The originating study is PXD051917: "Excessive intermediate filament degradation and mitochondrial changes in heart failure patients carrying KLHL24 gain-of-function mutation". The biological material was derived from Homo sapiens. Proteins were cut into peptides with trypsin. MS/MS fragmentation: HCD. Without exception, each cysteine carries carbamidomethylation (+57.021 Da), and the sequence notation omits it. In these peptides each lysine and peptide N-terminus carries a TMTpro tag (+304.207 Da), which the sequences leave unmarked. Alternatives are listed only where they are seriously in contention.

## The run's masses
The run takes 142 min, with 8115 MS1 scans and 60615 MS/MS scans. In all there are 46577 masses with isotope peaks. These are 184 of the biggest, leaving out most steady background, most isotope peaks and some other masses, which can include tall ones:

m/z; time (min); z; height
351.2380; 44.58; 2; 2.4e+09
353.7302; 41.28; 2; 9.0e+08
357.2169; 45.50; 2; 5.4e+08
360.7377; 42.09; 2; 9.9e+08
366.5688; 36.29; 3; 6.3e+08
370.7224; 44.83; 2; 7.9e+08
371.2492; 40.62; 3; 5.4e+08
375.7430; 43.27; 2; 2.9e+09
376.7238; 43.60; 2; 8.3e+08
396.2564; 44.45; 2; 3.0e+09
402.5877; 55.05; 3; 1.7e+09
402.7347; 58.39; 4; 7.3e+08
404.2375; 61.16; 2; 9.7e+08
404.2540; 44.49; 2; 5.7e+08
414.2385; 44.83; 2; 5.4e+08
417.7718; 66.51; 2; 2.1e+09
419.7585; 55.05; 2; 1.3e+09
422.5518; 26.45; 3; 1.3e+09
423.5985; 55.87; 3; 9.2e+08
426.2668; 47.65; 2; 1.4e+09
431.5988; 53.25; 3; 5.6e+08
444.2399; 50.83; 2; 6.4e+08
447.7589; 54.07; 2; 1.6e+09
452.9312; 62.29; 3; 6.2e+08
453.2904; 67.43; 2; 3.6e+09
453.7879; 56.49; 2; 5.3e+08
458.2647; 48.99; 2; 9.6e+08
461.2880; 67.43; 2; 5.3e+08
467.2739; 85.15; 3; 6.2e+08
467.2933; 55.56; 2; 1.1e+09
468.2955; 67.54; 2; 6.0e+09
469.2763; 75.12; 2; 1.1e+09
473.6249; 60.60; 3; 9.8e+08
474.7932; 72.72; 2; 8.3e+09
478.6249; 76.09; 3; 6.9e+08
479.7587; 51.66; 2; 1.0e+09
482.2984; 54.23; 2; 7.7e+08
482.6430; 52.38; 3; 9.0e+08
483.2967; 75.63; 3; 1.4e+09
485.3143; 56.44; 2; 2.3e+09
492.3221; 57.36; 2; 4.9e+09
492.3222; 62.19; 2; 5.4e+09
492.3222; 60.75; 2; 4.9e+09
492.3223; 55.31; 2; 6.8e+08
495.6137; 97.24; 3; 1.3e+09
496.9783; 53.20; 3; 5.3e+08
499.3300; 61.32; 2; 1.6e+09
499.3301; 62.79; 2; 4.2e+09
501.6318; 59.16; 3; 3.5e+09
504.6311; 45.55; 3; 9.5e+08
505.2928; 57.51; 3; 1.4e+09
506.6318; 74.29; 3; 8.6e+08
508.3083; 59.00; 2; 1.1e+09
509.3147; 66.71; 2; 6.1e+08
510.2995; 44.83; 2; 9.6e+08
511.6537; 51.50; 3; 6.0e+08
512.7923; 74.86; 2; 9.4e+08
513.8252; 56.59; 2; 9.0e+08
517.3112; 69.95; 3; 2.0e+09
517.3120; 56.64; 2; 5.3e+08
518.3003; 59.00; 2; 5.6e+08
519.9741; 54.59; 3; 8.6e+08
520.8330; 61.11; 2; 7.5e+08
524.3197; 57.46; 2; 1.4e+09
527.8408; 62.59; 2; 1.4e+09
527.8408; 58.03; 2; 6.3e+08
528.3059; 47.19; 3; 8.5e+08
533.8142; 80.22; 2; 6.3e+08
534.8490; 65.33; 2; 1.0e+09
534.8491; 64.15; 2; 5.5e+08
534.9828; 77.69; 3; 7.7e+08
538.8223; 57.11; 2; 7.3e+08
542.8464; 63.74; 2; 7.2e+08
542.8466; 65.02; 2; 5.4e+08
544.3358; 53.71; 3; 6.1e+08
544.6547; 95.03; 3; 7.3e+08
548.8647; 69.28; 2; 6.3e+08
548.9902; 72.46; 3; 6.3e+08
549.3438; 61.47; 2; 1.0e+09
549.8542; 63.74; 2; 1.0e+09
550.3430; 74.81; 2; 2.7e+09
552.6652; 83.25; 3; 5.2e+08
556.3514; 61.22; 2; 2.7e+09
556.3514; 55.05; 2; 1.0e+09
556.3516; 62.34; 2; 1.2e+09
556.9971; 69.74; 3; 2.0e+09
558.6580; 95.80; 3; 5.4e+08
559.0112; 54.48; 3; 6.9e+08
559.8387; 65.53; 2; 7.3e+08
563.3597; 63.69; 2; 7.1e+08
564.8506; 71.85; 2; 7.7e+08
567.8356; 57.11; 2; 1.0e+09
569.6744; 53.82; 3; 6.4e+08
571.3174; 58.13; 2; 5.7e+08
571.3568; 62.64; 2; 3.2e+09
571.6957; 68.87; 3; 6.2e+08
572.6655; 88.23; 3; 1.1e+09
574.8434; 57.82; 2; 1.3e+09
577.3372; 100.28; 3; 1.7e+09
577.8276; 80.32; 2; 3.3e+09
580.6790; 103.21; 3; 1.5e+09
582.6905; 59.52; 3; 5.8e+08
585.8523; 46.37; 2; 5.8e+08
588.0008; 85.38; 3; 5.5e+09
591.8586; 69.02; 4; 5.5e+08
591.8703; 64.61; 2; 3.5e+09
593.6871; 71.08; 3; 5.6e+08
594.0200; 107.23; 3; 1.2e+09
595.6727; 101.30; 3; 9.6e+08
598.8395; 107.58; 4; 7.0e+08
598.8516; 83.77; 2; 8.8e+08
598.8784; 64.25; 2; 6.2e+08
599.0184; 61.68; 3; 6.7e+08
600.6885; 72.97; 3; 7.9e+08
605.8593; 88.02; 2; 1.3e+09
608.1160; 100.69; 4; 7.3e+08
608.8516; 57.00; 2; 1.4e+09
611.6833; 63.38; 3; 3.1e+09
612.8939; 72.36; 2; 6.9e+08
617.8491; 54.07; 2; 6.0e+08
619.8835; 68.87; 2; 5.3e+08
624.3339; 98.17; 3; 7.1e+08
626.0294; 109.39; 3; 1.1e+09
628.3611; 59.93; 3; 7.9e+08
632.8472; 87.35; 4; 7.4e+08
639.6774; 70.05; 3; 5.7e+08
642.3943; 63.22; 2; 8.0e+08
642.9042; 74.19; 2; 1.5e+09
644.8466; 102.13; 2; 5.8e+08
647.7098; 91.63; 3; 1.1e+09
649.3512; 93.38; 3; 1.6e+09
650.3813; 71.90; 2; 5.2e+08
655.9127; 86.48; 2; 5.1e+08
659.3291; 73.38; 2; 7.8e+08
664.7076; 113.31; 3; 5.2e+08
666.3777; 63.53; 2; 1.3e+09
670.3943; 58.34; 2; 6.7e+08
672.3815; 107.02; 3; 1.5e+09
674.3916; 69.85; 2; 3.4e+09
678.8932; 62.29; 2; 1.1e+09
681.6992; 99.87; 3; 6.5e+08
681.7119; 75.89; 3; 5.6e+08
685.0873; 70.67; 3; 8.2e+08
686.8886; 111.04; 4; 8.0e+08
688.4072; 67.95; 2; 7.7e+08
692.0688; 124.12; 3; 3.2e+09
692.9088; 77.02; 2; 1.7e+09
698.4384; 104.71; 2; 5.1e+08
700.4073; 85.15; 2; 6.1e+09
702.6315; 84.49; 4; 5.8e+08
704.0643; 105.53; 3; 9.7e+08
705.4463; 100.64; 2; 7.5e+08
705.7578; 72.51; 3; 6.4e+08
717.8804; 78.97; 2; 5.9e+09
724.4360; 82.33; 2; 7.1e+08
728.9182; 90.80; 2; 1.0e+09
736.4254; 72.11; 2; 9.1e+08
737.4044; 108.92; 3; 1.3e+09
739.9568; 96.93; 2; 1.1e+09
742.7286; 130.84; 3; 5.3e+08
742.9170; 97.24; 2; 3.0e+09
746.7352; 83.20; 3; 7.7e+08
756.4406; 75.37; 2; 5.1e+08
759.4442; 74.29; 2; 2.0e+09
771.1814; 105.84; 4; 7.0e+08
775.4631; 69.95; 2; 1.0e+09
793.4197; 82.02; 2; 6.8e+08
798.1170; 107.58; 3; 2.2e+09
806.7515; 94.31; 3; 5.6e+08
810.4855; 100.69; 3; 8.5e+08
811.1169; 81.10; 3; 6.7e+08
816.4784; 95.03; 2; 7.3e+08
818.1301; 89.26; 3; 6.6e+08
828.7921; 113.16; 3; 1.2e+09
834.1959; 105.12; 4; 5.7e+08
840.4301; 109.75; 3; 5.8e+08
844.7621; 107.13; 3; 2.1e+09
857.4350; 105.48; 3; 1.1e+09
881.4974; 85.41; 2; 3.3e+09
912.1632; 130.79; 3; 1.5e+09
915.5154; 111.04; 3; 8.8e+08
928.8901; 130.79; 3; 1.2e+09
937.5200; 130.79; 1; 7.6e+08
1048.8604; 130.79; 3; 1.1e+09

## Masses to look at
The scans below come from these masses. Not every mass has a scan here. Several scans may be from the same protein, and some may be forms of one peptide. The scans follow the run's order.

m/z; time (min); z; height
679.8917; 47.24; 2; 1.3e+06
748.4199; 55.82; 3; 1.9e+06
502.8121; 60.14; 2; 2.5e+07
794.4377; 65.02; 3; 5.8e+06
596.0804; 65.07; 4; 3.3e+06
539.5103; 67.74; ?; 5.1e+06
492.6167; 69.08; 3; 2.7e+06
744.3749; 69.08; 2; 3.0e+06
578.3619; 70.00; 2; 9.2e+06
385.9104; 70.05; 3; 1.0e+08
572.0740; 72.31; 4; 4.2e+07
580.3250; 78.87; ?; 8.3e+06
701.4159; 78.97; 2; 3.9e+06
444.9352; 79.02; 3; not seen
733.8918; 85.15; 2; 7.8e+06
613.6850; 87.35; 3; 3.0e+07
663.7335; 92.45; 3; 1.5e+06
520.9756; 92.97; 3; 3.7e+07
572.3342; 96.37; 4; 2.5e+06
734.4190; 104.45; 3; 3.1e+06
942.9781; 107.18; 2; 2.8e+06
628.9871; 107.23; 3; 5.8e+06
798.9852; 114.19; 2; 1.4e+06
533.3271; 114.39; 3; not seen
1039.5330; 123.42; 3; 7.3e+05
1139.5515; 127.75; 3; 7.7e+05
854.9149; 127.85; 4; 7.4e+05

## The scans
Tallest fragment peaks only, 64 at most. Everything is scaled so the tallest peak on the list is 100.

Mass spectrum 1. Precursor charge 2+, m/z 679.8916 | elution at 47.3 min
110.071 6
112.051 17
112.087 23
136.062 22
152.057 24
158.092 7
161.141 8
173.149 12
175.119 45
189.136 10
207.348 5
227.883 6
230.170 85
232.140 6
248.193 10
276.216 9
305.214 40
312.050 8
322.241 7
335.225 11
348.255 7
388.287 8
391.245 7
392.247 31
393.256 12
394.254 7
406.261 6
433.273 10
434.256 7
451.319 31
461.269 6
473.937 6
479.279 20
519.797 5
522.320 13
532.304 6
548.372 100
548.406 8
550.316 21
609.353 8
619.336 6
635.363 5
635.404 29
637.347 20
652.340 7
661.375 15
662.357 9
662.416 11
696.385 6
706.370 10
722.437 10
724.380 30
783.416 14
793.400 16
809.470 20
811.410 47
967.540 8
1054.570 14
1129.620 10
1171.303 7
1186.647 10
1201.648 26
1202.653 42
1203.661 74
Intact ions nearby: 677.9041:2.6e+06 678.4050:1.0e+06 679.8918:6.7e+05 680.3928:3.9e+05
Best match: SSASSSPK
P(correct): 99%
Source protein: Transcription elongation factor A protein 3 (TCEA3, O75764)
Ions assigned: 305.214: tag ion | 392.247: b1 | 451.319: y1 | 461.269: b2-H2O | 479.279: b2 | 522.320: a3 | 532.304: b3-H2O | 548.372: y2 | 550.316: b3 | 609.353: a4 | 619.336: b4-H2O | 635.404: y3 | 637.347: b4 | 696.385: a5 | 706.370: b5-H2O | 722.437: y4 | 724.380: b5 | 783.416: a6 | 793.400: b6-H2O | 809.470: y5 | 811.410: b6 | 967.540: y7

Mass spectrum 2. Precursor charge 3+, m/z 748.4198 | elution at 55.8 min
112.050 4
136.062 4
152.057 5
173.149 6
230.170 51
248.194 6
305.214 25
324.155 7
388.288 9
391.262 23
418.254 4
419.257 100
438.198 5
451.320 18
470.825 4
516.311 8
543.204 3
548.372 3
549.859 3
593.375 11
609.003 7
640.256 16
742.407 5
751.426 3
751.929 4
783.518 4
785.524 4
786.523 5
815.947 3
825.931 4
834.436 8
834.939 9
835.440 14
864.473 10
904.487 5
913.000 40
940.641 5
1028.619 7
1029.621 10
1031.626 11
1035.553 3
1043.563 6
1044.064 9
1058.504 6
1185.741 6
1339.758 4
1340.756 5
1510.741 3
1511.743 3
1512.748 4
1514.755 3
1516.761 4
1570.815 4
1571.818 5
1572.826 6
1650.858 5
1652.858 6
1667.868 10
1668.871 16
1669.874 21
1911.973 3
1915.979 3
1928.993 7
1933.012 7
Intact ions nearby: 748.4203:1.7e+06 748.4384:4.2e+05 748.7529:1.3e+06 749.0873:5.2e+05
Best match: NPPENSDSGTGKK
P(correct): 99%
Source protein: Eukaryotic translation initiation factor 5 (EIF5, P55010)
Ions assigned: 305.214: tag ion | 324.155: int PPE | 391.262: a1 | 419.257: b1 | 438.198: int PPEN | 451.320: y1 | 470.825: y3^2 | 516.311: b2 | 543.204: int PENSD | 549.859: y5^2 | 593.375: y6^2 | 609.003: y12^3 | 640.256: int PPENSD | 742.407: b4 | 751.426: y9^2 | 751.929: y9^2 M+1 | 815.947: y10^2 | 864.473: y11^2 | 904.487: y12-NH3^2 | 913.000: y12^2 | 940.641: y3 | 1058.504: b7 | 1185.741: y6

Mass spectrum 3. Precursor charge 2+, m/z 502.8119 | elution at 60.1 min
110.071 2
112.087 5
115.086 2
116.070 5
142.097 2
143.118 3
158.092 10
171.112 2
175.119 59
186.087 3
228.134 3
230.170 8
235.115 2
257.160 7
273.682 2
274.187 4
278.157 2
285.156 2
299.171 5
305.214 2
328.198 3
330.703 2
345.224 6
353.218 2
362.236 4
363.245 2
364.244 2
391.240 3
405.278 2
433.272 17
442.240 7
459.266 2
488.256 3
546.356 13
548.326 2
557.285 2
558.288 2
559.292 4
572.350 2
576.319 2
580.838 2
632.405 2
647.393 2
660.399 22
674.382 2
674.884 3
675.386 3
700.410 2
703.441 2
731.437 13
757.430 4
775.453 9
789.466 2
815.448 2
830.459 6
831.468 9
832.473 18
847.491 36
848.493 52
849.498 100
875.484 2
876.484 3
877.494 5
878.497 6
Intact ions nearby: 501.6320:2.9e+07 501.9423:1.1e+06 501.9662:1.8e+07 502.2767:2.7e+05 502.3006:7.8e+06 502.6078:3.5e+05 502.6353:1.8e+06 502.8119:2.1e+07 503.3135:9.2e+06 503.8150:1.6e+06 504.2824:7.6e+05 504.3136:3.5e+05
Best match: GALNAVR
P(correct): 99%
Source protein: Serine racemase (SRR, Q9GZT4)
Ions assigned: 112.087: immonium R-NH3 | 158.092: y1-NH3 | 175.119: y1 | 257.160: y2-NH3 | 274.187: y2 | 285.156: int NAV | 299.171: int ALN | 305.214: tag ion | 328.198: y3-NH3 | 345.224: y3 | 362.236: b1 | 405.278: a2 | 433.272: b2 | 442.240: y4-NH3 | 459.266: y4 | 546.356: b3 | 572.350: y5 | 632.405: a4 | 660.399: b4 | 703.441: a5 | 731.437: b5

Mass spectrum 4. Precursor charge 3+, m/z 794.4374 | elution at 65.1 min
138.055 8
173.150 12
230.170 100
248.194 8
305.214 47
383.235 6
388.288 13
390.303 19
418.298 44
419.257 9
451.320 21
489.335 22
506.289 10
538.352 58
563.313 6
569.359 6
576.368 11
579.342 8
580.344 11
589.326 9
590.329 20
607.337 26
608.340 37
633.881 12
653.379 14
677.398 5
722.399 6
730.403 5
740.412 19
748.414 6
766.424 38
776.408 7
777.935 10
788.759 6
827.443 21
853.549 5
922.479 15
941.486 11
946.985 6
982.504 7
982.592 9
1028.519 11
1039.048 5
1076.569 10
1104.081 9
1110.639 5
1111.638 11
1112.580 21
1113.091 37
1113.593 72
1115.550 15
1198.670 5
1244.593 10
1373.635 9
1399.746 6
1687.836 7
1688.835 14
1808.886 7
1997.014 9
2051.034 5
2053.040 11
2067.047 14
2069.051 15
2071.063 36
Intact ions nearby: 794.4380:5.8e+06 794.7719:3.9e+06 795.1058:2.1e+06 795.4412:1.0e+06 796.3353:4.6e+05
Best match: LASKEESSNSSDSK
P(correct): 99%
Source protein: Ribosome quality control complex subunit NEMF (NEMF, O60524)
Ions assigned: 305.214: tag ion | 390.303: a1 | 418.298: b1 | 451.320: y1 | 489.335: b2 | 538.352: y2 | 569.359: b5^2 | 576.368: b3 | 633.881: b6^2 | 653.379: y3 | 677.398: b7^2 | 722.399: y4-H2O | 740.412: y4 | 777.935: b9^2 | 788.759: p-NH3^3 | 827.443: y5 | 922.479: b12^2 | 941.486: y6 | 946.985: y12^2 | 982.504: y13^2 | 1028.519: y7 | 1115.550: y8 | 1244.593: y9 | 1373.635: y10

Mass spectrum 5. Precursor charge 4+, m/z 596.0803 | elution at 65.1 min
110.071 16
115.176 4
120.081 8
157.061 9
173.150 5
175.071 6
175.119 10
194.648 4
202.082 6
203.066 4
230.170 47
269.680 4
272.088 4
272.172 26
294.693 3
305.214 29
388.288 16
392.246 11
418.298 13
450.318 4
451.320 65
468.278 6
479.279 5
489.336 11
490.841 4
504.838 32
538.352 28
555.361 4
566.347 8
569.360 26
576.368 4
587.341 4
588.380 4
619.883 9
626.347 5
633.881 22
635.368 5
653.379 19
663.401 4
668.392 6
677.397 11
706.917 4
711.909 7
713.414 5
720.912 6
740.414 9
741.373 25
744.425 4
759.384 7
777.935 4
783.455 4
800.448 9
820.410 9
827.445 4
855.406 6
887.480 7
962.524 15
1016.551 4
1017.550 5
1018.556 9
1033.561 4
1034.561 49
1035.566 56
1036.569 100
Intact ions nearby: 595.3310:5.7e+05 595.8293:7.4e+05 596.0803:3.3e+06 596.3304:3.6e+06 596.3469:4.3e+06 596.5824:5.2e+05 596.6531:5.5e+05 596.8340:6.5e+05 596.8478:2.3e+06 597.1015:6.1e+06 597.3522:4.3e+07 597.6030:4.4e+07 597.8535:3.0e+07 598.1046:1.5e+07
Same neutral mass as scan 4, at another charge and at about the same time. Recurring here: scan 4's b6^2, b7^2, b9^2, y1, y2, y3, y4 and y5.
Best match: LASKEESSNSSDSK
P(correct): 99%
Source protein: Ribosome quality control complex subunit NEMF (NEMF, O60524)
Ions assigned: 269.680: y2^2 | 305.214: tag ion | 418.298: b1 | 451.320: y1 | 489.336: b2 | 504.838: b4^2 | 538.352: y2 | 569.360: b5^2 | 576.368: b3 | 633.881: b6^2 | 635.368: y3-H2O | 653.379: y3 | 668.392: b7-H2O^2 | 677.397: b7^2 | 711.909: b8-H2O^2 | 720.912: b8^2 | 740.414: y4 | 777.935: b9^2 | 827.445: y5

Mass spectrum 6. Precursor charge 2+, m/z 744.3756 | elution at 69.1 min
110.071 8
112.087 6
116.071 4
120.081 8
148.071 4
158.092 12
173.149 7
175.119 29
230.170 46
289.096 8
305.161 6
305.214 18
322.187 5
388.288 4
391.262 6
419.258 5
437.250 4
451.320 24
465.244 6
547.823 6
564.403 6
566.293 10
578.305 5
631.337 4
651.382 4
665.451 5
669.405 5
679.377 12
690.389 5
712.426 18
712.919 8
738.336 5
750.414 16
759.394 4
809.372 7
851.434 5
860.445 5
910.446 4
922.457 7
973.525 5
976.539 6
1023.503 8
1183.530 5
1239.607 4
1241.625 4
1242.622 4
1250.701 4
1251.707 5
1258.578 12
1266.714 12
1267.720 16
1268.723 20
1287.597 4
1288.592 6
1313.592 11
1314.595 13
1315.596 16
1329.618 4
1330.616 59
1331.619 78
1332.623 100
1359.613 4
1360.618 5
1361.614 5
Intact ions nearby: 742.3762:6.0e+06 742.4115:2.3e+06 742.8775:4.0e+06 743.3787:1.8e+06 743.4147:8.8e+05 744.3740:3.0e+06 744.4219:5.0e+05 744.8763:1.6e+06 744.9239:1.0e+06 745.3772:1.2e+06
Best match: CTLACQQFR
P(correct): 99%
Source protein: Protein XRP2 (RP2, O75695)
Ions assigned: 112.087: immonium R-NH3 | 120.081: immonium F | 158.092: y1-NH3 | 175.119: y1 | 305.161: y2-NH3 | 305.214: tag ion | 322.187: y2 | 437.250: a1 | 465.244: b1 | 566.293: b2 | 578.305: y4 | 651.382: a3 | 679.377: b3 | 738.336: y5 | 750.414: b4 | 809.372: y6 | 910.446: b5 | 922.457: y7 | 1023.503: y8

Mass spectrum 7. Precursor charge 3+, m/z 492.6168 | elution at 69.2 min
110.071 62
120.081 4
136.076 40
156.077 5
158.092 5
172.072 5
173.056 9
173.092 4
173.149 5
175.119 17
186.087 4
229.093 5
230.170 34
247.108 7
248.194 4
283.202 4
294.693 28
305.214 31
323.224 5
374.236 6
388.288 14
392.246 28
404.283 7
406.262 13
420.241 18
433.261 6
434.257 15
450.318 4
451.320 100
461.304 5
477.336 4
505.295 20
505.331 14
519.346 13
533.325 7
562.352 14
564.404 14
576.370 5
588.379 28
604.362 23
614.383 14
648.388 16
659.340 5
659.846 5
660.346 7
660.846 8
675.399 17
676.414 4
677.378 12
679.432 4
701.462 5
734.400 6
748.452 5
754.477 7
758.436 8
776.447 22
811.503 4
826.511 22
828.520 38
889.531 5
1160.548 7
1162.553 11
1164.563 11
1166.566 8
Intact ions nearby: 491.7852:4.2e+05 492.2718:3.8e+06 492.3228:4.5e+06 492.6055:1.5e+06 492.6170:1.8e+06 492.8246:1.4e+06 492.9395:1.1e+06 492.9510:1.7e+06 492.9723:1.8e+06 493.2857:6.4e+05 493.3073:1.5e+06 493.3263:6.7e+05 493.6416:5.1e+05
Best match: SIGDGQYK
P(correct): 99%
Source protein: Integrin-linked kinase-associated serine/threonine phosphatase 2C (ILKAP, Q9H0C8)
Ions assigned: 136.076: immonium Y | 305.214: tag ion | 392.246: b1 | 451.320: y1 | 477.336: a2 | 505.331: b2 | 562.352: b3 | 614.383: y2 | 677.378: b4 | 734.400: b5
Another precursor seems to contribute: EAVATLHK [z=3] - 505.295: b2 | 588.379: y2 | 604.362: b3 | 675.399: b4 | 701.462: y3 | 776.447: b5 | 889.531: b6

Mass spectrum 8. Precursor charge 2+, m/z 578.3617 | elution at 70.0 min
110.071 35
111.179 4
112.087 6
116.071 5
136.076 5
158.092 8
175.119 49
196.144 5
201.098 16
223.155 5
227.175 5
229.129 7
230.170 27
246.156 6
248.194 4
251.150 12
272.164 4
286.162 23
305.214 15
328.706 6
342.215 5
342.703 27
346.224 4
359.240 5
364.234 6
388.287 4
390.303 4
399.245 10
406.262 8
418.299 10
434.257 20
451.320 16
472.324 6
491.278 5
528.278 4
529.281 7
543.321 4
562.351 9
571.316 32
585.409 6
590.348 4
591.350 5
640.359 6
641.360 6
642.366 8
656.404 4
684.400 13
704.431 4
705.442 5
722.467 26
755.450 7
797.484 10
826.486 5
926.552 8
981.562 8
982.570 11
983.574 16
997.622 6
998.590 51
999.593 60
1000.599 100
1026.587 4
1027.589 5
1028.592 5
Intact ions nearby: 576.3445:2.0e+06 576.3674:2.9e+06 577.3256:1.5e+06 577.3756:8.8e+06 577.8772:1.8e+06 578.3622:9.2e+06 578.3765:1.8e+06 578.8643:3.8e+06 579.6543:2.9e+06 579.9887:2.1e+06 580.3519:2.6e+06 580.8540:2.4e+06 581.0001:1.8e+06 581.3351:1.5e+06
Best match: EHLLLAR
P(correct): 99%
Source protein: Elongation factor Tu, mitochondrial (TUFM, P49411)
Ions assigned: 110.071: immonium H | 112.087: immonium R-NH3 | 158.092: y1-NH3 | 175.119: y1 | 229.129: y2-NH3 | 246.156: y2 | 305.214: tag ion | 342.215: y3-NH3 | 359.240: y3 | 364.234: int HLL | 399.245: b4^2 | 406.262: a1 | 434.257: b1 | 472.324: y4 | 543.321: a2 | 571.316: b2 | 585.409: y5 | 656.404: a3 | 684.400: b3 | 705.442: y6-NH3 | 722.467: y6 | 797.484: b4

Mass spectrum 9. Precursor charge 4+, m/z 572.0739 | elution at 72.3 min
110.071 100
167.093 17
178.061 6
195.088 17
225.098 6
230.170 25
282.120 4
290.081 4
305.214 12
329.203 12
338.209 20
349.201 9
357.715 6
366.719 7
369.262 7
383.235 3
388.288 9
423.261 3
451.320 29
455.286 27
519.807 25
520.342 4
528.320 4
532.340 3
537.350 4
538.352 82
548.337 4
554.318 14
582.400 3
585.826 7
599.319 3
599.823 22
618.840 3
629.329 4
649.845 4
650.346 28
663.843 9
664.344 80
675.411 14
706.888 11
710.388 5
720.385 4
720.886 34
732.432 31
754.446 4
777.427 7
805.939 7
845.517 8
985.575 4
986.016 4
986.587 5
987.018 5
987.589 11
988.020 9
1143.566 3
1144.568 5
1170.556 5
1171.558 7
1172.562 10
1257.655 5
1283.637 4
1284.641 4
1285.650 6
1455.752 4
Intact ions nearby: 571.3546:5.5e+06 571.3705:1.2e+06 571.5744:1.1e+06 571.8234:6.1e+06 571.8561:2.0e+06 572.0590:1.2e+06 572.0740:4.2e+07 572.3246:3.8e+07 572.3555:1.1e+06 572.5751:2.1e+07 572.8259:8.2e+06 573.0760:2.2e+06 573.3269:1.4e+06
Best match: KGDECELLGHSK
P(correct): 99%
Source protein: Elongation factor Tu, mitochondrial (TUFM, P49411)
Ions assigned: 110.071: immonium H | 167.093: int GH-CO | 195.088: int GH | 225.098: int HS | 282.120: int GHS | 290.081: int EC | 305.214: tag ion | 329.203: y3-H2O^2 | 338.209: y3^2 | 357.715: y4-H2O^2 | 366.719: y4^2 | 369.262: b1^2 | 423.261: y5^2 | 451.320: y1 | 455.286: b3^2 | 519.807: b4^2 | 520.342: y2-H2O | 538.352: y2 | 599.823: b5^2 | 664.344: b6^2 | 675.411: y3 | 720.886: b7^2 | 732.432: y4 | 777.427: b8^2 | 805.939: b9^2 | 845.517: y5

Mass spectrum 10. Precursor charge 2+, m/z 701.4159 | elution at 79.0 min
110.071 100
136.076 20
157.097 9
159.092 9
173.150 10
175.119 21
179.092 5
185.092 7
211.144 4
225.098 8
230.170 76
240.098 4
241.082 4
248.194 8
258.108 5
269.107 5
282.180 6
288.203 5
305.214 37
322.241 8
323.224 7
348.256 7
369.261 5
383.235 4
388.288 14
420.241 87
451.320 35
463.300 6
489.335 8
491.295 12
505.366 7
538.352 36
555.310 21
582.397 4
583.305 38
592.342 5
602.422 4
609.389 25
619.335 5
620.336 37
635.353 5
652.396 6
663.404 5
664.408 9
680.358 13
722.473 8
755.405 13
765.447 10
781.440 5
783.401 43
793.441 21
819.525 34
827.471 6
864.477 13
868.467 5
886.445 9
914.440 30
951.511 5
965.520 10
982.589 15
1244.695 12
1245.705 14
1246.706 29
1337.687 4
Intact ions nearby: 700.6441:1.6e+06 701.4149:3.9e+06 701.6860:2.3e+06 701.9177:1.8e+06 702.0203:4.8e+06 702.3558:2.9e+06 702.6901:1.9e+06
Best match: DYPLASK
P(correct): 99%
Source protein: Inosine-5'-monophosphate dehydrogenase 2 (IMPDH2, P12268) (or a close relative)
Ions assigned: 136.076: immonium Y | 282.180: int PLA | 305.214: tag ion | 420.241: b1 | 451.320: y1 | 538.352: y2 | 555.310: a2 | 583.305: b2 | 609.389: y3 | 680.358: b3 | 722.473: y4 | 765.447: a4 | 793.441: b4 | 819.525: y5 | 864.477: b5 | 951.511: b6 | 982.589: y6
Another precursor seems to contribute: WEYMHSPSENSK [z=3] - 620.336: b2 | 652.396: y3 | 781.440: y4 | 783.401: b3 | 868.467: y5 | 914.440: b4 | 965.520: y6

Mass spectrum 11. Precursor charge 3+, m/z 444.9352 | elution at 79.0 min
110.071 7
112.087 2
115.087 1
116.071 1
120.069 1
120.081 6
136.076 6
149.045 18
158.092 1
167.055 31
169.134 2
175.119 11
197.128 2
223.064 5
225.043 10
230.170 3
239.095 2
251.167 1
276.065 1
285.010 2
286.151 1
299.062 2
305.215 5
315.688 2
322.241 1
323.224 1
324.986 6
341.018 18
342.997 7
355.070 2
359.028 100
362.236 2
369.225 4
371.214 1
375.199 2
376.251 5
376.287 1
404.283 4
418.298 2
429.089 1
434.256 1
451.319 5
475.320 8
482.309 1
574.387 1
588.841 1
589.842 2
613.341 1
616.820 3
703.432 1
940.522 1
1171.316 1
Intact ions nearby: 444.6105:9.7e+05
Best match: AVLDELGRR
P(correct): 90%
Source protein: Endoribonuclease YbeY (YBEY, P58557)
Ions assigned: 112.087: immonium R-NH3 | 158.092: y1-NH3 | 175.119: y1 | 251.167: y4^2 | 305.215: tag ion | 315.688: y5^2 | 371.214: y3-NH3 | 376.251: b1 | 475.320: b2 | 613.341: y5-NH3 | 703.432: b4 | 940.522: y8-NH3

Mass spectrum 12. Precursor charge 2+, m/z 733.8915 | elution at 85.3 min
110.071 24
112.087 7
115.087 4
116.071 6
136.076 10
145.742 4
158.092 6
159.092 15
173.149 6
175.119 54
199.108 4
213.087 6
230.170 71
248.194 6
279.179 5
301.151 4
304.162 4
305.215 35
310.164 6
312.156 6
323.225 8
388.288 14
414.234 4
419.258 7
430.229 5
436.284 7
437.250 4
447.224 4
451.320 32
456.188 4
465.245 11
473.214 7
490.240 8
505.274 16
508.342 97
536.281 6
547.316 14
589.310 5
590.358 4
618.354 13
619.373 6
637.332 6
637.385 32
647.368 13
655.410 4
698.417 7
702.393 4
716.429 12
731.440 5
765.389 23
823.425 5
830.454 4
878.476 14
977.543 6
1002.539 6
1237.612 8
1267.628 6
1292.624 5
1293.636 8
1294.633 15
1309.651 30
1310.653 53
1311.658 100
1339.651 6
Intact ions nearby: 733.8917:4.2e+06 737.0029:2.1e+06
Best match: CATQLVWER
P(correct): 99%
Source protein: Serine racemase (SRR, Q9GZT4)
Ions assigned: 112.087: immonium R-NH3 | 158.092: y1-NH3 | 159.092: immonium W | 175.119: y1 | 304.162: y2 | 305.215: tag ion | 437.250: a1 | 465.245: b1 | 473.214: y3-NH3 | 490.240: y3 | 536.281: b2 | 589.310: y4 | 637.332: b3 | 702.393: y5 | 765.389: b4 | 830.454: y6 | 878.476: b5 | 977.543: b6 | 1002.539: y8

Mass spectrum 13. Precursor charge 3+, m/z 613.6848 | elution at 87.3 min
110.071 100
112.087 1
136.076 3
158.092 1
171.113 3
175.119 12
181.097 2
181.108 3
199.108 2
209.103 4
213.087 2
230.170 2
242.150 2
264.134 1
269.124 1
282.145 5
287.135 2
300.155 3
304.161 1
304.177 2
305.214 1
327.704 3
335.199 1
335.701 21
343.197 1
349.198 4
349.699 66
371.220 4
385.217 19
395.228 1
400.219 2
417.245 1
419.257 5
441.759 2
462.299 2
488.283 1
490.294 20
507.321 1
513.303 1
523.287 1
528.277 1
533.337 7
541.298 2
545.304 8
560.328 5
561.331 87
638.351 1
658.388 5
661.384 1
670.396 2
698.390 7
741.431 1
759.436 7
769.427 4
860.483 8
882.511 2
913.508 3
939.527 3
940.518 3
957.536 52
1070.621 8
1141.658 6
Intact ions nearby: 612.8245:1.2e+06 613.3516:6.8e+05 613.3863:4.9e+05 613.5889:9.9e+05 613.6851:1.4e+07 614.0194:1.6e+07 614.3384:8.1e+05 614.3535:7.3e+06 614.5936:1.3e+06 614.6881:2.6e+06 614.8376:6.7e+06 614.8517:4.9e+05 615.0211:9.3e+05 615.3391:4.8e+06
Best match: NAAHALPTTLGALER
P(correct): 99%
Source protein: Procollagen galactosyltransferase 1 (COLGALT1, Q8NBJ5)
Ions assigned: 110.071: immonium H | 112.087: immonium R-NH3 | 158.092: y1-NH3 | 171.113: int LG | 175.119: y1 | 181.097: int PT-H2O | 181.108: int AH-CO | 199.108: int PT | 209.103: int AH | 242.150: int LGA | 282.145: int PTT-H2O | 287.135: y2-NH3 | 300.155: int PTT | 304.161: y2 | 305.214: tag ion | 343.197: int TLGA | 349.699: b4^2 | 371.220: y7-H2O^2 | 385.217: b5^2 | 400.219: y3-NH3 | 417.245: y3 | 419.257: b1 | 441.759: b6^2 | 462.299: a2 | 488.283: y4 | 490.294: b2 | 528.277: y5-NH3 | 533.337: a3 | 541.298: int PTTLGA | 545.304: y5 | 561.331: b3 | 658.388: y6 | 670.396: a4 | 698.390: b4 | 741.431: y7-H2O | 759.436: y7 | 769.427: b5 | 860.483: y8 | 882.511: b6 | 939.527: y9-H2O | 940.518: y9-NH3 | 957.536: y9 | 1070.621: y10 | 1141.658: y11

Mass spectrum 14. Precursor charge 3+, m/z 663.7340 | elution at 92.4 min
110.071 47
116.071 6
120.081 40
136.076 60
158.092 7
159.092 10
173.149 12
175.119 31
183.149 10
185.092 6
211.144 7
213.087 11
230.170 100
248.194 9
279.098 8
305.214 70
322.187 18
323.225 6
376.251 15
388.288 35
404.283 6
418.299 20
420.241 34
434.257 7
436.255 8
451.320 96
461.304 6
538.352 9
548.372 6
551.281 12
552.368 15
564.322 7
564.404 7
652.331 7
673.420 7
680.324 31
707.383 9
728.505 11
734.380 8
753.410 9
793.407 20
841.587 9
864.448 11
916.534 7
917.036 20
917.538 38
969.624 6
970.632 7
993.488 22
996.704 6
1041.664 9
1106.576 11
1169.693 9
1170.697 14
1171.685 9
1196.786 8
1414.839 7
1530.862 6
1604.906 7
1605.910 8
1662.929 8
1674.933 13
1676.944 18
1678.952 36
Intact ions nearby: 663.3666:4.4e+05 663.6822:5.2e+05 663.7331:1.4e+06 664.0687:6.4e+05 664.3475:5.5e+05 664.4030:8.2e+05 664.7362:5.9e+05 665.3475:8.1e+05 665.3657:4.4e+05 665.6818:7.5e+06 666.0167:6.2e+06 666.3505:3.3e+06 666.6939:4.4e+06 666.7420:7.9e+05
Best match: DMEIAELKK
P(correct): 99%
Source protein: Thyroid receptor-interacting protein 11 (TRIP11, Q15643)
Ions assigned: 305.214: tag ion | 420.241: b1 | 451.320: y1 | 551.281: b2 | 652.331: a3 | 680.324: b3 | 793.407: b4 | 864.448: b5 | 993.488: b6 | 996.704: y3 | 1106.576: b7 | 1196.786: y5

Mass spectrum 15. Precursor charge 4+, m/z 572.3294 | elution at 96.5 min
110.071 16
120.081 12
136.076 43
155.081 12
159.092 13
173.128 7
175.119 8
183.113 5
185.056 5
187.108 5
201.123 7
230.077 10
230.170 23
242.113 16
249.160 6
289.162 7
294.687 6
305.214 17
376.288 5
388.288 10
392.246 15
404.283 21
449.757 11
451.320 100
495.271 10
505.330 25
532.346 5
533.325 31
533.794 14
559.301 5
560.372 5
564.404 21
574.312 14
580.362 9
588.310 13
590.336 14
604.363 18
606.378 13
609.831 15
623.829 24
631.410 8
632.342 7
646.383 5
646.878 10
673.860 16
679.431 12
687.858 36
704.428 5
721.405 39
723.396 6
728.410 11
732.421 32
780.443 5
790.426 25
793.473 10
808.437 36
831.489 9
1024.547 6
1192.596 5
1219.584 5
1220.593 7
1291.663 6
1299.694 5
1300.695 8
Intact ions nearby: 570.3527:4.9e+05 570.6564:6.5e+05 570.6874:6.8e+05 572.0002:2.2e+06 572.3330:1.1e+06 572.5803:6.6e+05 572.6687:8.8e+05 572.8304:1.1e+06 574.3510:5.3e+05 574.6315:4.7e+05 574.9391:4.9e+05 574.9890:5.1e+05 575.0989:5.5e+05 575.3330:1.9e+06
Best match: VEAQVYILSKEEGGR
P(correct): 99%
Source protein: Elongation factor Tu, mitochondrial (TUFM, P49411)
Ions assigned: 136.076: immonium Y | 175.119: y1 | 289.162: y3 | 305.214: tag ion | 376.288: a1 | 404.283: b1 | 505.330: a2 | 533.325: b2 | 533.794: y7^2 | 590.336: y8^2 | 604.363: b3 | 646.878: y9^2 | 704.428: a4 | 728.410: y10^2 | 732.421: b4 | 831.489: b5
Another precursor seems to contribute: SLTDSLNDIK [z=3] - 451.320: y1 | 564.404: y2 | 606.378: b3 | 679.431: y3 | 721.405: b4 | 793.473: y4 | 808.437: b5

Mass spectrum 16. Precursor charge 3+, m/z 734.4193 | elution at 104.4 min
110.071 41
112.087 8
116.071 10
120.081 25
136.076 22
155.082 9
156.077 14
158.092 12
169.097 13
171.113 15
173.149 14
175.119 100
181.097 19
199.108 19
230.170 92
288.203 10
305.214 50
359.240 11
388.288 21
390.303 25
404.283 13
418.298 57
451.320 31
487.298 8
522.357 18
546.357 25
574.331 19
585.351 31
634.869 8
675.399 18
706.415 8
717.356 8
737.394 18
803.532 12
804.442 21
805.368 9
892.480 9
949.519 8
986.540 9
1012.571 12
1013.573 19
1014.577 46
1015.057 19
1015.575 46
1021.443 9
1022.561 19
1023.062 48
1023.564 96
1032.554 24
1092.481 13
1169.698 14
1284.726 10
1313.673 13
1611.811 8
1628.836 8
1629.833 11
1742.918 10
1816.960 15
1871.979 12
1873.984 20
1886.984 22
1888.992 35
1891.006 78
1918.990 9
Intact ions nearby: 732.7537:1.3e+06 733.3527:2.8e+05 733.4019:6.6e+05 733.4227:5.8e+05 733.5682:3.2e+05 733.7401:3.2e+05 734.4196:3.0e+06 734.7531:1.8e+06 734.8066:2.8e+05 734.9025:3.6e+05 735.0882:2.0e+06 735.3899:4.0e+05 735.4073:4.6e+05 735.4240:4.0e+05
Best match: LQEELDKYSQALR
P(correct): 99%
Source protein: Thyroid receptor-interacting protein 11 (TRIP11, Q15643)
Ions assigned: 112.087: immonium R-NH3 | 136.076: immonium Y | 158.092: y1-NH3 | 175.119: y1 | 288.203: y2 | 305.214: tag ion | 359.240: y3 | 390.303: a1 | 418.298: b1 | 487.298: y4 | 546.357: b2 | 574.331: y5 | 585.351: y7^2 | 675.399: b3 | 737.394: y6 | 804.442: b4 | 892.480: y12^2 | 1032.554: b6 | 1169.698: y7 | 1284.726: y8

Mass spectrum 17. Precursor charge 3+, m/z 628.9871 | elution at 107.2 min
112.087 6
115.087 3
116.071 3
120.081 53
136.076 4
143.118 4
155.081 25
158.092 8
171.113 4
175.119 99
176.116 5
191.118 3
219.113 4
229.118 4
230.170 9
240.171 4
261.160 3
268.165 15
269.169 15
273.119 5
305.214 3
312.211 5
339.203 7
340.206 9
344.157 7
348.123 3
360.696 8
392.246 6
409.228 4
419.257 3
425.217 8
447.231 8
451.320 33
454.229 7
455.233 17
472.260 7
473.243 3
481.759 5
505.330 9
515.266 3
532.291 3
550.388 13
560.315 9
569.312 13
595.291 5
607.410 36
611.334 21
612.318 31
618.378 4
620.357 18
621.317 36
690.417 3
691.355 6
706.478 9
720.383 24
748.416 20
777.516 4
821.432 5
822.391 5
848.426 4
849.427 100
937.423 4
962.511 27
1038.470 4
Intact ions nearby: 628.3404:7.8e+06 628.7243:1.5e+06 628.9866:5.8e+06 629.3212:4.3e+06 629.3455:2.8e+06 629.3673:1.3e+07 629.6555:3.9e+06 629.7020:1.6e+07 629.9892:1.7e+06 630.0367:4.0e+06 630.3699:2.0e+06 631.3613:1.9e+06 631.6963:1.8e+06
Best match: SLDQVTDMMIANSR
P(correct): 99%
Source protein: Partitioning defective 6 homolog beta (PARD6B, Q9BYG5)
Ions assigned: 112.087: immonium R-NH3 | 158.092: y1-NH3 | 175.119: y1 | 273.119: int ANS | 305.214: tag ion | 348.123: int TDM | 392.246: b1 | 447.231: y4 | 505.330: b2 | 560.315: y5 | 620.357: b3 | 691.355: y6 | 748.416: b4 | 822.391: y7 | 937.423: y8 | 1038.470: y9
Another precursor seems to contribute: NSDVEIFAVGVK [z=3] - 451.320: y1 | 550.388: y2 | 607.410: y3 | 621.317: b3 | 706.478: y4 | 720.383: b4 | 777.516: y5 | 849.427: b5 | 962.511: b6

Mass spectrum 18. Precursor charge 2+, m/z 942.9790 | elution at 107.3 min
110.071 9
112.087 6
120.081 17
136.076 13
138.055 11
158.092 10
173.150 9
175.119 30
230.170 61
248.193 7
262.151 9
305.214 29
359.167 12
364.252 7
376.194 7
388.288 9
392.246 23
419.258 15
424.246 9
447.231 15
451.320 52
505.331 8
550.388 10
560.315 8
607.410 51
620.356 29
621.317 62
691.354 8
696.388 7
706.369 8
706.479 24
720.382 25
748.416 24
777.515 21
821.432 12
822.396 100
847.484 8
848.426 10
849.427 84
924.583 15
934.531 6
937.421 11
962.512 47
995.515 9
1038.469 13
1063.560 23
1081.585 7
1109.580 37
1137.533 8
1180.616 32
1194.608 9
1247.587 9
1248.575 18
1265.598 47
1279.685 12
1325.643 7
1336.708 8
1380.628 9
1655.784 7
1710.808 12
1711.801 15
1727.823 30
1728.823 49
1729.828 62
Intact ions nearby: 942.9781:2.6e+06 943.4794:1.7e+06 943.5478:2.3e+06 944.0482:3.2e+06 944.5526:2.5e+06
Same neutral mass as scan 17, at another charge and at about the same time. The peaks in common include scan 17's b4, y1, y4, y5, y6, y7, y8 and y9.
Best match: SLDQVTDMMIANSR
P(correct): 99%
Source protein: Partitioning defective 6 homolog beta (PARD6B, Q9BYG5)
Ions assigned: 112.087: immonium R-NH3 | 158.092: y1-NH3 | 175.119: y1 | 262.151: y2 | 305.214: tag ion | 359.167: y3-NH3 | 364.252: a1 | 376.194: y3 | 392.246: b1 | 447.231: y4 | 505.331: b2 | 560.315: y5 | 620.356: b3 | 691.354: y6 | 748.416: b4 | 822.396: y7 | 847.484: b5 | 937.421: y8 | 1038.469: y9 | 1063.560: b7 | 1137.533: y10 | 1194.608: b8 | 1247.587: y11-H2O | 1248.575: y11-NH3 | 1265.598: y11 | 1325.643: b9 | 1380.628: y12
Another precursor seems to contribute: NSDVEIFAVGVK [z=2] - 451.320: y1 | 550.388: y2 | 607.410: y3 | 621.317: b3 | 706.479: y4 | 720.382: b4 | 777.515: y5 | 849.427: b5 | 924.583: y6 | 962.512: b6 | 1109.580: b7 | 1180.616: b8 | 1279.685: b9 | 1336.708: b10

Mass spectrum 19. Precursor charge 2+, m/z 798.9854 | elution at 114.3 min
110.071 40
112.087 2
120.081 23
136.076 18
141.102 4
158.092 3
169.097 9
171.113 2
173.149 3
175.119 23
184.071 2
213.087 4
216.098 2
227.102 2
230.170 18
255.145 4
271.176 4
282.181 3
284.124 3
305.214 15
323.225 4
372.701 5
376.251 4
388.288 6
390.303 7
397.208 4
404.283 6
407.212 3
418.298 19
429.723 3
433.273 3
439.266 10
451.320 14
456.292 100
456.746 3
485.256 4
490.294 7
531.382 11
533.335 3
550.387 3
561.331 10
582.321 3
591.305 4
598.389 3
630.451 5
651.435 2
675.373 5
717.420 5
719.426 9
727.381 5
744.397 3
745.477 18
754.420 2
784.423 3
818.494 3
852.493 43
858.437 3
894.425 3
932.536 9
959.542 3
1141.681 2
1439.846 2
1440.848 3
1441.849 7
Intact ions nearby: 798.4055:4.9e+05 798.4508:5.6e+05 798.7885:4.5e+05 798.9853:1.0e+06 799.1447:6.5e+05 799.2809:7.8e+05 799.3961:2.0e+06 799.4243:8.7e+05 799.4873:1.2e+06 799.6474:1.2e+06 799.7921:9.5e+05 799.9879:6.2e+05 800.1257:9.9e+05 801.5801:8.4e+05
Best match: LIVDPALDPALR
P(correct): 99%
Source protein: Histone-lysine N-methyltransferase SETD1A (SETD1A, O15047)
Ions assigned: 112.087: immonium R-NH3 | 141.102: int PA-CO | 158.092: y1-NH3 | 169.097: int PA | 175.119: y1 | 213.087: int DP | 271.176: y2-NH3 | 282.181: int PAL | 284.124: int DPA | 305.214: tag ion | 390.303: a1 | 397.208: int DPAL | 418.298: b1 | 439.266: y4-NH3 | 456.292: y4 | 531.382: b2 | 630.451: b3 | 745.477: b4 | 852.493: y8 | 1141.681: b8
Another precursor seems to contribute: VSLDVNHFAPDELTVK [z=3] - 451.320: y1 | 550.387: y2 | 651.435: y3 | 719.426: b4 | 818.494: b5 | 932.536: b6

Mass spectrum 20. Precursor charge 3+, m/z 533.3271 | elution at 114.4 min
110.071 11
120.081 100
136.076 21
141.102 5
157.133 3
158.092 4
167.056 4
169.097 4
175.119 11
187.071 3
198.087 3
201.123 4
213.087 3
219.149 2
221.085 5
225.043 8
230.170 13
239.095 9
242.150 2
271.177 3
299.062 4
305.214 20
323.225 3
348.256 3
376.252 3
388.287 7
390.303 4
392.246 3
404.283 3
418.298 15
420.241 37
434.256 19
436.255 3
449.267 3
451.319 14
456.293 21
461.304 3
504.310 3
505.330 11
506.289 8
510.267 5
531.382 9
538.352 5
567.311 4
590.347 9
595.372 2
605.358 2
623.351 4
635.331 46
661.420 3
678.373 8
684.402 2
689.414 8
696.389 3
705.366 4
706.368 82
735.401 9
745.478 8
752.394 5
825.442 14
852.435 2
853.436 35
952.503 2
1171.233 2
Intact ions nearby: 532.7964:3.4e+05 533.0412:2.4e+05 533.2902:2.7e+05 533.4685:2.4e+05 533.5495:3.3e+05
Best match: LIVDPALDPALR with an M+1 precursor
P(correct): 75%
Source protein: Histone-lysine N-methyltransferase SETD1A (SETD1A, O15047), if the peptide is right
Ions assigned: 158.092: y1-NH3 | 175.119: y1 | 271.177: y2-NH3 | 305.214: tag ion | 390.303: a1 | 418.298: b1 | 456.293: y4 | 531.382: b2 | 684.402: y6 | 745.478: b4

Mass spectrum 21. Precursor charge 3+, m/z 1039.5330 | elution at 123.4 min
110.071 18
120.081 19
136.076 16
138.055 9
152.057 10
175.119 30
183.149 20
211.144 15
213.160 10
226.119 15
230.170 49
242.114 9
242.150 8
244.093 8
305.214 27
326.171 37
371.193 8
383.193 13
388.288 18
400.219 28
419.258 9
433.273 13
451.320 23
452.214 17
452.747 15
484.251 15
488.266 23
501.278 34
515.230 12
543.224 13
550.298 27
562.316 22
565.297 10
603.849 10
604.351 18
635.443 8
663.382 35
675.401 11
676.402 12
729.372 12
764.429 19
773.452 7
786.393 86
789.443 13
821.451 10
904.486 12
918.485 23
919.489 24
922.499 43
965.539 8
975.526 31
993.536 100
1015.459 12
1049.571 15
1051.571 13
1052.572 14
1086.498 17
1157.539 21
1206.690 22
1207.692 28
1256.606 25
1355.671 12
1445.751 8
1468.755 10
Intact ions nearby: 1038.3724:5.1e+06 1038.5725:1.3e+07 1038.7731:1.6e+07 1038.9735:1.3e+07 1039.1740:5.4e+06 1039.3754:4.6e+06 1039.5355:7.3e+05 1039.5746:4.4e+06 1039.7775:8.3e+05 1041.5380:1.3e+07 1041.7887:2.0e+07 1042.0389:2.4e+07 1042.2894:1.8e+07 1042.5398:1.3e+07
Best match: NMITGTAPLDGCILVVAANDGPMPQTR
P(correct): 99%
Source protein: Elongation factor Tu, mitochondrial (TUFM, P49411)
Ions assigned: 175.119: y1 | 183.149: int PL-CO | 211.144: int PL | 213.160: int LV | 226.119: int PQ | 242.150: int VAA | 305.214: tag ion | 326.171: int PLD | 383.193: int PLDG | 419.258: b1 | 484.251: y4-NH3 | 501.278: y4 | 543.224: int PLDGC | 550.298: b2 | 663.382: b3 | 729.372: y6 | 764.429: b4 | 786.393: y7 | 821.451: b5 | 904.486: b6-H2O | 922.499: b6 | 965.539: a7 | 975.526: b7-H2O | 993.536: b7 | 1015.459: y9 | 1086.498: y10 | 1157.539: y11 | 1256.606: y12 | 1355.671: y13 | 1468.755: y14
Another precursor seems to contribute: QELNEPPKQSTSFLVLQEILESEEKGDPNKPSGFR [z=5] - 562.316: b2 | 675.401: b3 | 789.443: b4 | 918.485: b5 | 1206.690: y8

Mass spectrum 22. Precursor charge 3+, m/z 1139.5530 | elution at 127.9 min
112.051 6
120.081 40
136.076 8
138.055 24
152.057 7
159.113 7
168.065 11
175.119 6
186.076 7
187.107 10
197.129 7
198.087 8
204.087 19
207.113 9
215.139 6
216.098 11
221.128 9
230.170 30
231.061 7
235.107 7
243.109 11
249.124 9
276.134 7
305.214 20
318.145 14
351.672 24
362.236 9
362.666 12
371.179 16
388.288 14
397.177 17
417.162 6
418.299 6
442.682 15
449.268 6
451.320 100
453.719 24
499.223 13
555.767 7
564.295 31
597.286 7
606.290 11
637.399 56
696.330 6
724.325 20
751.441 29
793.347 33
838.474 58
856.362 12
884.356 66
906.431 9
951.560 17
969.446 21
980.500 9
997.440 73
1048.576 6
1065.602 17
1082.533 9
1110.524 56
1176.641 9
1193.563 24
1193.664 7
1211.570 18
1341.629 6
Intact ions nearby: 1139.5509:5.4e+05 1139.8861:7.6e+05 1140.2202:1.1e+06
Best match: GSDCCLLTFSVDDSQSFQNLSNWK
P(correct): 99%
Source protein: Ras-related protein Rab-9A (RAB9A, P51151)
Ions assigned: 120.081: immonium F | 159.113: int SV-CO | 187.107: int SV | 197.129: int LT-H2O | 198.087: int SQ-H2O | 207.113: int FS-CO | 215.139: int LT | 216.098: int SQ | 221.128: int TF-CO | 231.061: int DD | 235.107: int FS | 243.109: int QN | 249.124: int TF | 276.134: int FQ | 305.214: tag ion | 362.236: b1 | 417.162: int SVDD | 449.268: b2 | 451.320: y1 | 564.295: b3 | 637.399: y2 | 696.330: a4 | 724.325: b4 | 751.441: y3 | 838.474: y4 | 856.362: a5 | 884.356: b5 | 951.560: y5 | 969.446: a6 | 997.440: b6 | 1048.576: y6-NH3 | 1065.602: y6 | 1082.533: a7 | 1110.524: b7 | 1176.641: y7-NH3 | 1193.563: b8-H2O | 1193.664: y7 | 1211.570: b8

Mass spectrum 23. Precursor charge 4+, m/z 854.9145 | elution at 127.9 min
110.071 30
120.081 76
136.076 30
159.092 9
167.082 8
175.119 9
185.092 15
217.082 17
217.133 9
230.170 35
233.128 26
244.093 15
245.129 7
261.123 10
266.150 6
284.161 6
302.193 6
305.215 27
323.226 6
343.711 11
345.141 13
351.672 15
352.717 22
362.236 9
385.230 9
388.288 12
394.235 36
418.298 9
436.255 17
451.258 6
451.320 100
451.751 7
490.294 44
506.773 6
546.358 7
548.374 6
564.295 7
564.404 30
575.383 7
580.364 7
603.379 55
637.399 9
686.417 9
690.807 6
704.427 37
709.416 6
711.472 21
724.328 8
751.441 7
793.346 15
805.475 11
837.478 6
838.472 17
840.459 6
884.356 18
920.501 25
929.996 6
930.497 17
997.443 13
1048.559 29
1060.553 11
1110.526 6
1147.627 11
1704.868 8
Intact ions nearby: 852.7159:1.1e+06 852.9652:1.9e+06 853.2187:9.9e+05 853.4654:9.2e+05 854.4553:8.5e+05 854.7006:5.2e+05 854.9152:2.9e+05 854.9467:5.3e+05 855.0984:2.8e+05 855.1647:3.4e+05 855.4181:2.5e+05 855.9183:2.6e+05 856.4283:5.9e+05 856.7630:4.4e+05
Same neutral mass as scan 22, at another charge and at about the same time. The peaks in common include scan 22's b4, b5, b6, b7, y1, y2, y3 and y4.
Best match: GSDCCLLTFSVDDSQSFQNLSNWK
P(correct): 90%
Source protein: Ras-related protein Rab-9A (RAB9A, P51151)
Ions assigned: 120.081: immonium F | 159.092: immonium W | 305.215: tag ion | 362.236: b1 | 451.320: y1 | 564.295: b3 | 637.399: y2 | 724.328: b4 | 751.441: y3 | 838.472: y4 | 884.356: b5 | 997.443: b6 | 1110.526: b7

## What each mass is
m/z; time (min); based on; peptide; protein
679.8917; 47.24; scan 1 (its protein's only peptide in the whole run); SSASSSPK; TCEA3 (rests on one peptide)
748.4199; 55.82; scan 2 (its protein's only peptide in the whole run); NPPENSDSGTGKK; EIF5 (rests on one peptide)
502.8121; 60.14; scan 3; GALNAVR; SRR
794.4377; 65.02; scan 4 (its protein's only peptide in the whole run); LASKEESSNSSDSK; NEMF (rests on one peptide)
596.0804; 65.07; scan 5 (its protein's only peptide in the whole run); LASKEESSNSSDSK; NEMF (rests on one peptide)
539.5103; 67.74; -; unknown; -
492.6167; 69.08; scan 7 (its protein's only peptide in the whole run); SIGDGQYK; ILKAP (rests on one peptide)
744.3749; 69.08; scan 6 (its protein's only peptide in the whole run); CTLACQQFR; RP2 (rests on one peptide)
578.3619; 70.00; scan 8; EHLLLAR; TUFM
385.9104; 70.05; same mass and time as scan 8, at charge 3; EHLLLAR; TUFM
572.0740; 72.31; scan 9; KGDECELLGHSK; TUFM
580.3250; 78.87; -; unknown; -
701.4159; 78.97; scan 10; DYPLASK; IMPDH2 (or a close relative)
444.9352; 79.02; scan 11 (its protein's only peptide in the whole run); AVLDELGRR; YBEY (rests on one peptide)
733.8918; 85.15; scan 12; CATQLVWER; SRR
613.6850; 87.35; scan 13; NAAHALPTTLGALER; COLGALT1
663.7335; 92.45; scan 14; DMEIAELKK; TRIP11
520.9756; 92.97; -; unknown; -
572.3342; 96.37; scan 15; VEAQVYILSKEEGGR; TUFM
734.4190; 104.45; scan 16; LQEELDKYSQALR; TRIP11
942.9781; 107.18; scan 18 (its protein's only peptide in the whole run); SLDQVTDMMIANSR; PARD6B (rests on one peptide)
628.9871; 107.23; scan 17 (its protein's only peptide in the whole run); SLDQVTDMMIANSR; PARD6B (rests on one peptide)
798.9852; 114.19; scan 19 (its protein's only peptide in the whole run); LIVDPALDPALR; SETD1A (rests on one peptide)
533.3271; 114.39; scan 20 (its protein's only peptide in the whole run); LIVDPALDPALR with an M+1 precursor (uncertain); SETD1A, if the peptide is right (rests on one peptide)
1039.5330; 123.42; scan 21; NMITGTAPLDGCILVVAANDGPMPQTR; TUFM
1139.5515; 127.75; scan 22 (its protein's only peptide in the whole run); GSDCCLLTFSVDDSQSFQNLSNWK; RAB9A (rests on one peptide)
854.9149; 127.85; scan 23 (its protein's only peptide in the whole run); GSDCCLLTFSVDDSQSFQNLSNWK; RAB9A (rests on one peptide)

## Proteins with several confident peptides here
- Scans 3 and 12: 2 peptides of Serine racemase (SRR, Q9GZT4). These scans cover residues 59-65 and 269-277 of its 340 residues.
- Scans 8, 9, 15 and 21: 4 peptides of Elongation factor Tu, mitochondrial (TUFM, P49411). These scans cover residues 139-172, 289-300 and 355-369 of its 455 residues.
- Scans 14 and 16: 2 peptides of Thyroid receptor-interacting protein 11 (TRIP11, Q15643). These scans cover residues 772-780 and 827-839 of its 1979 residues.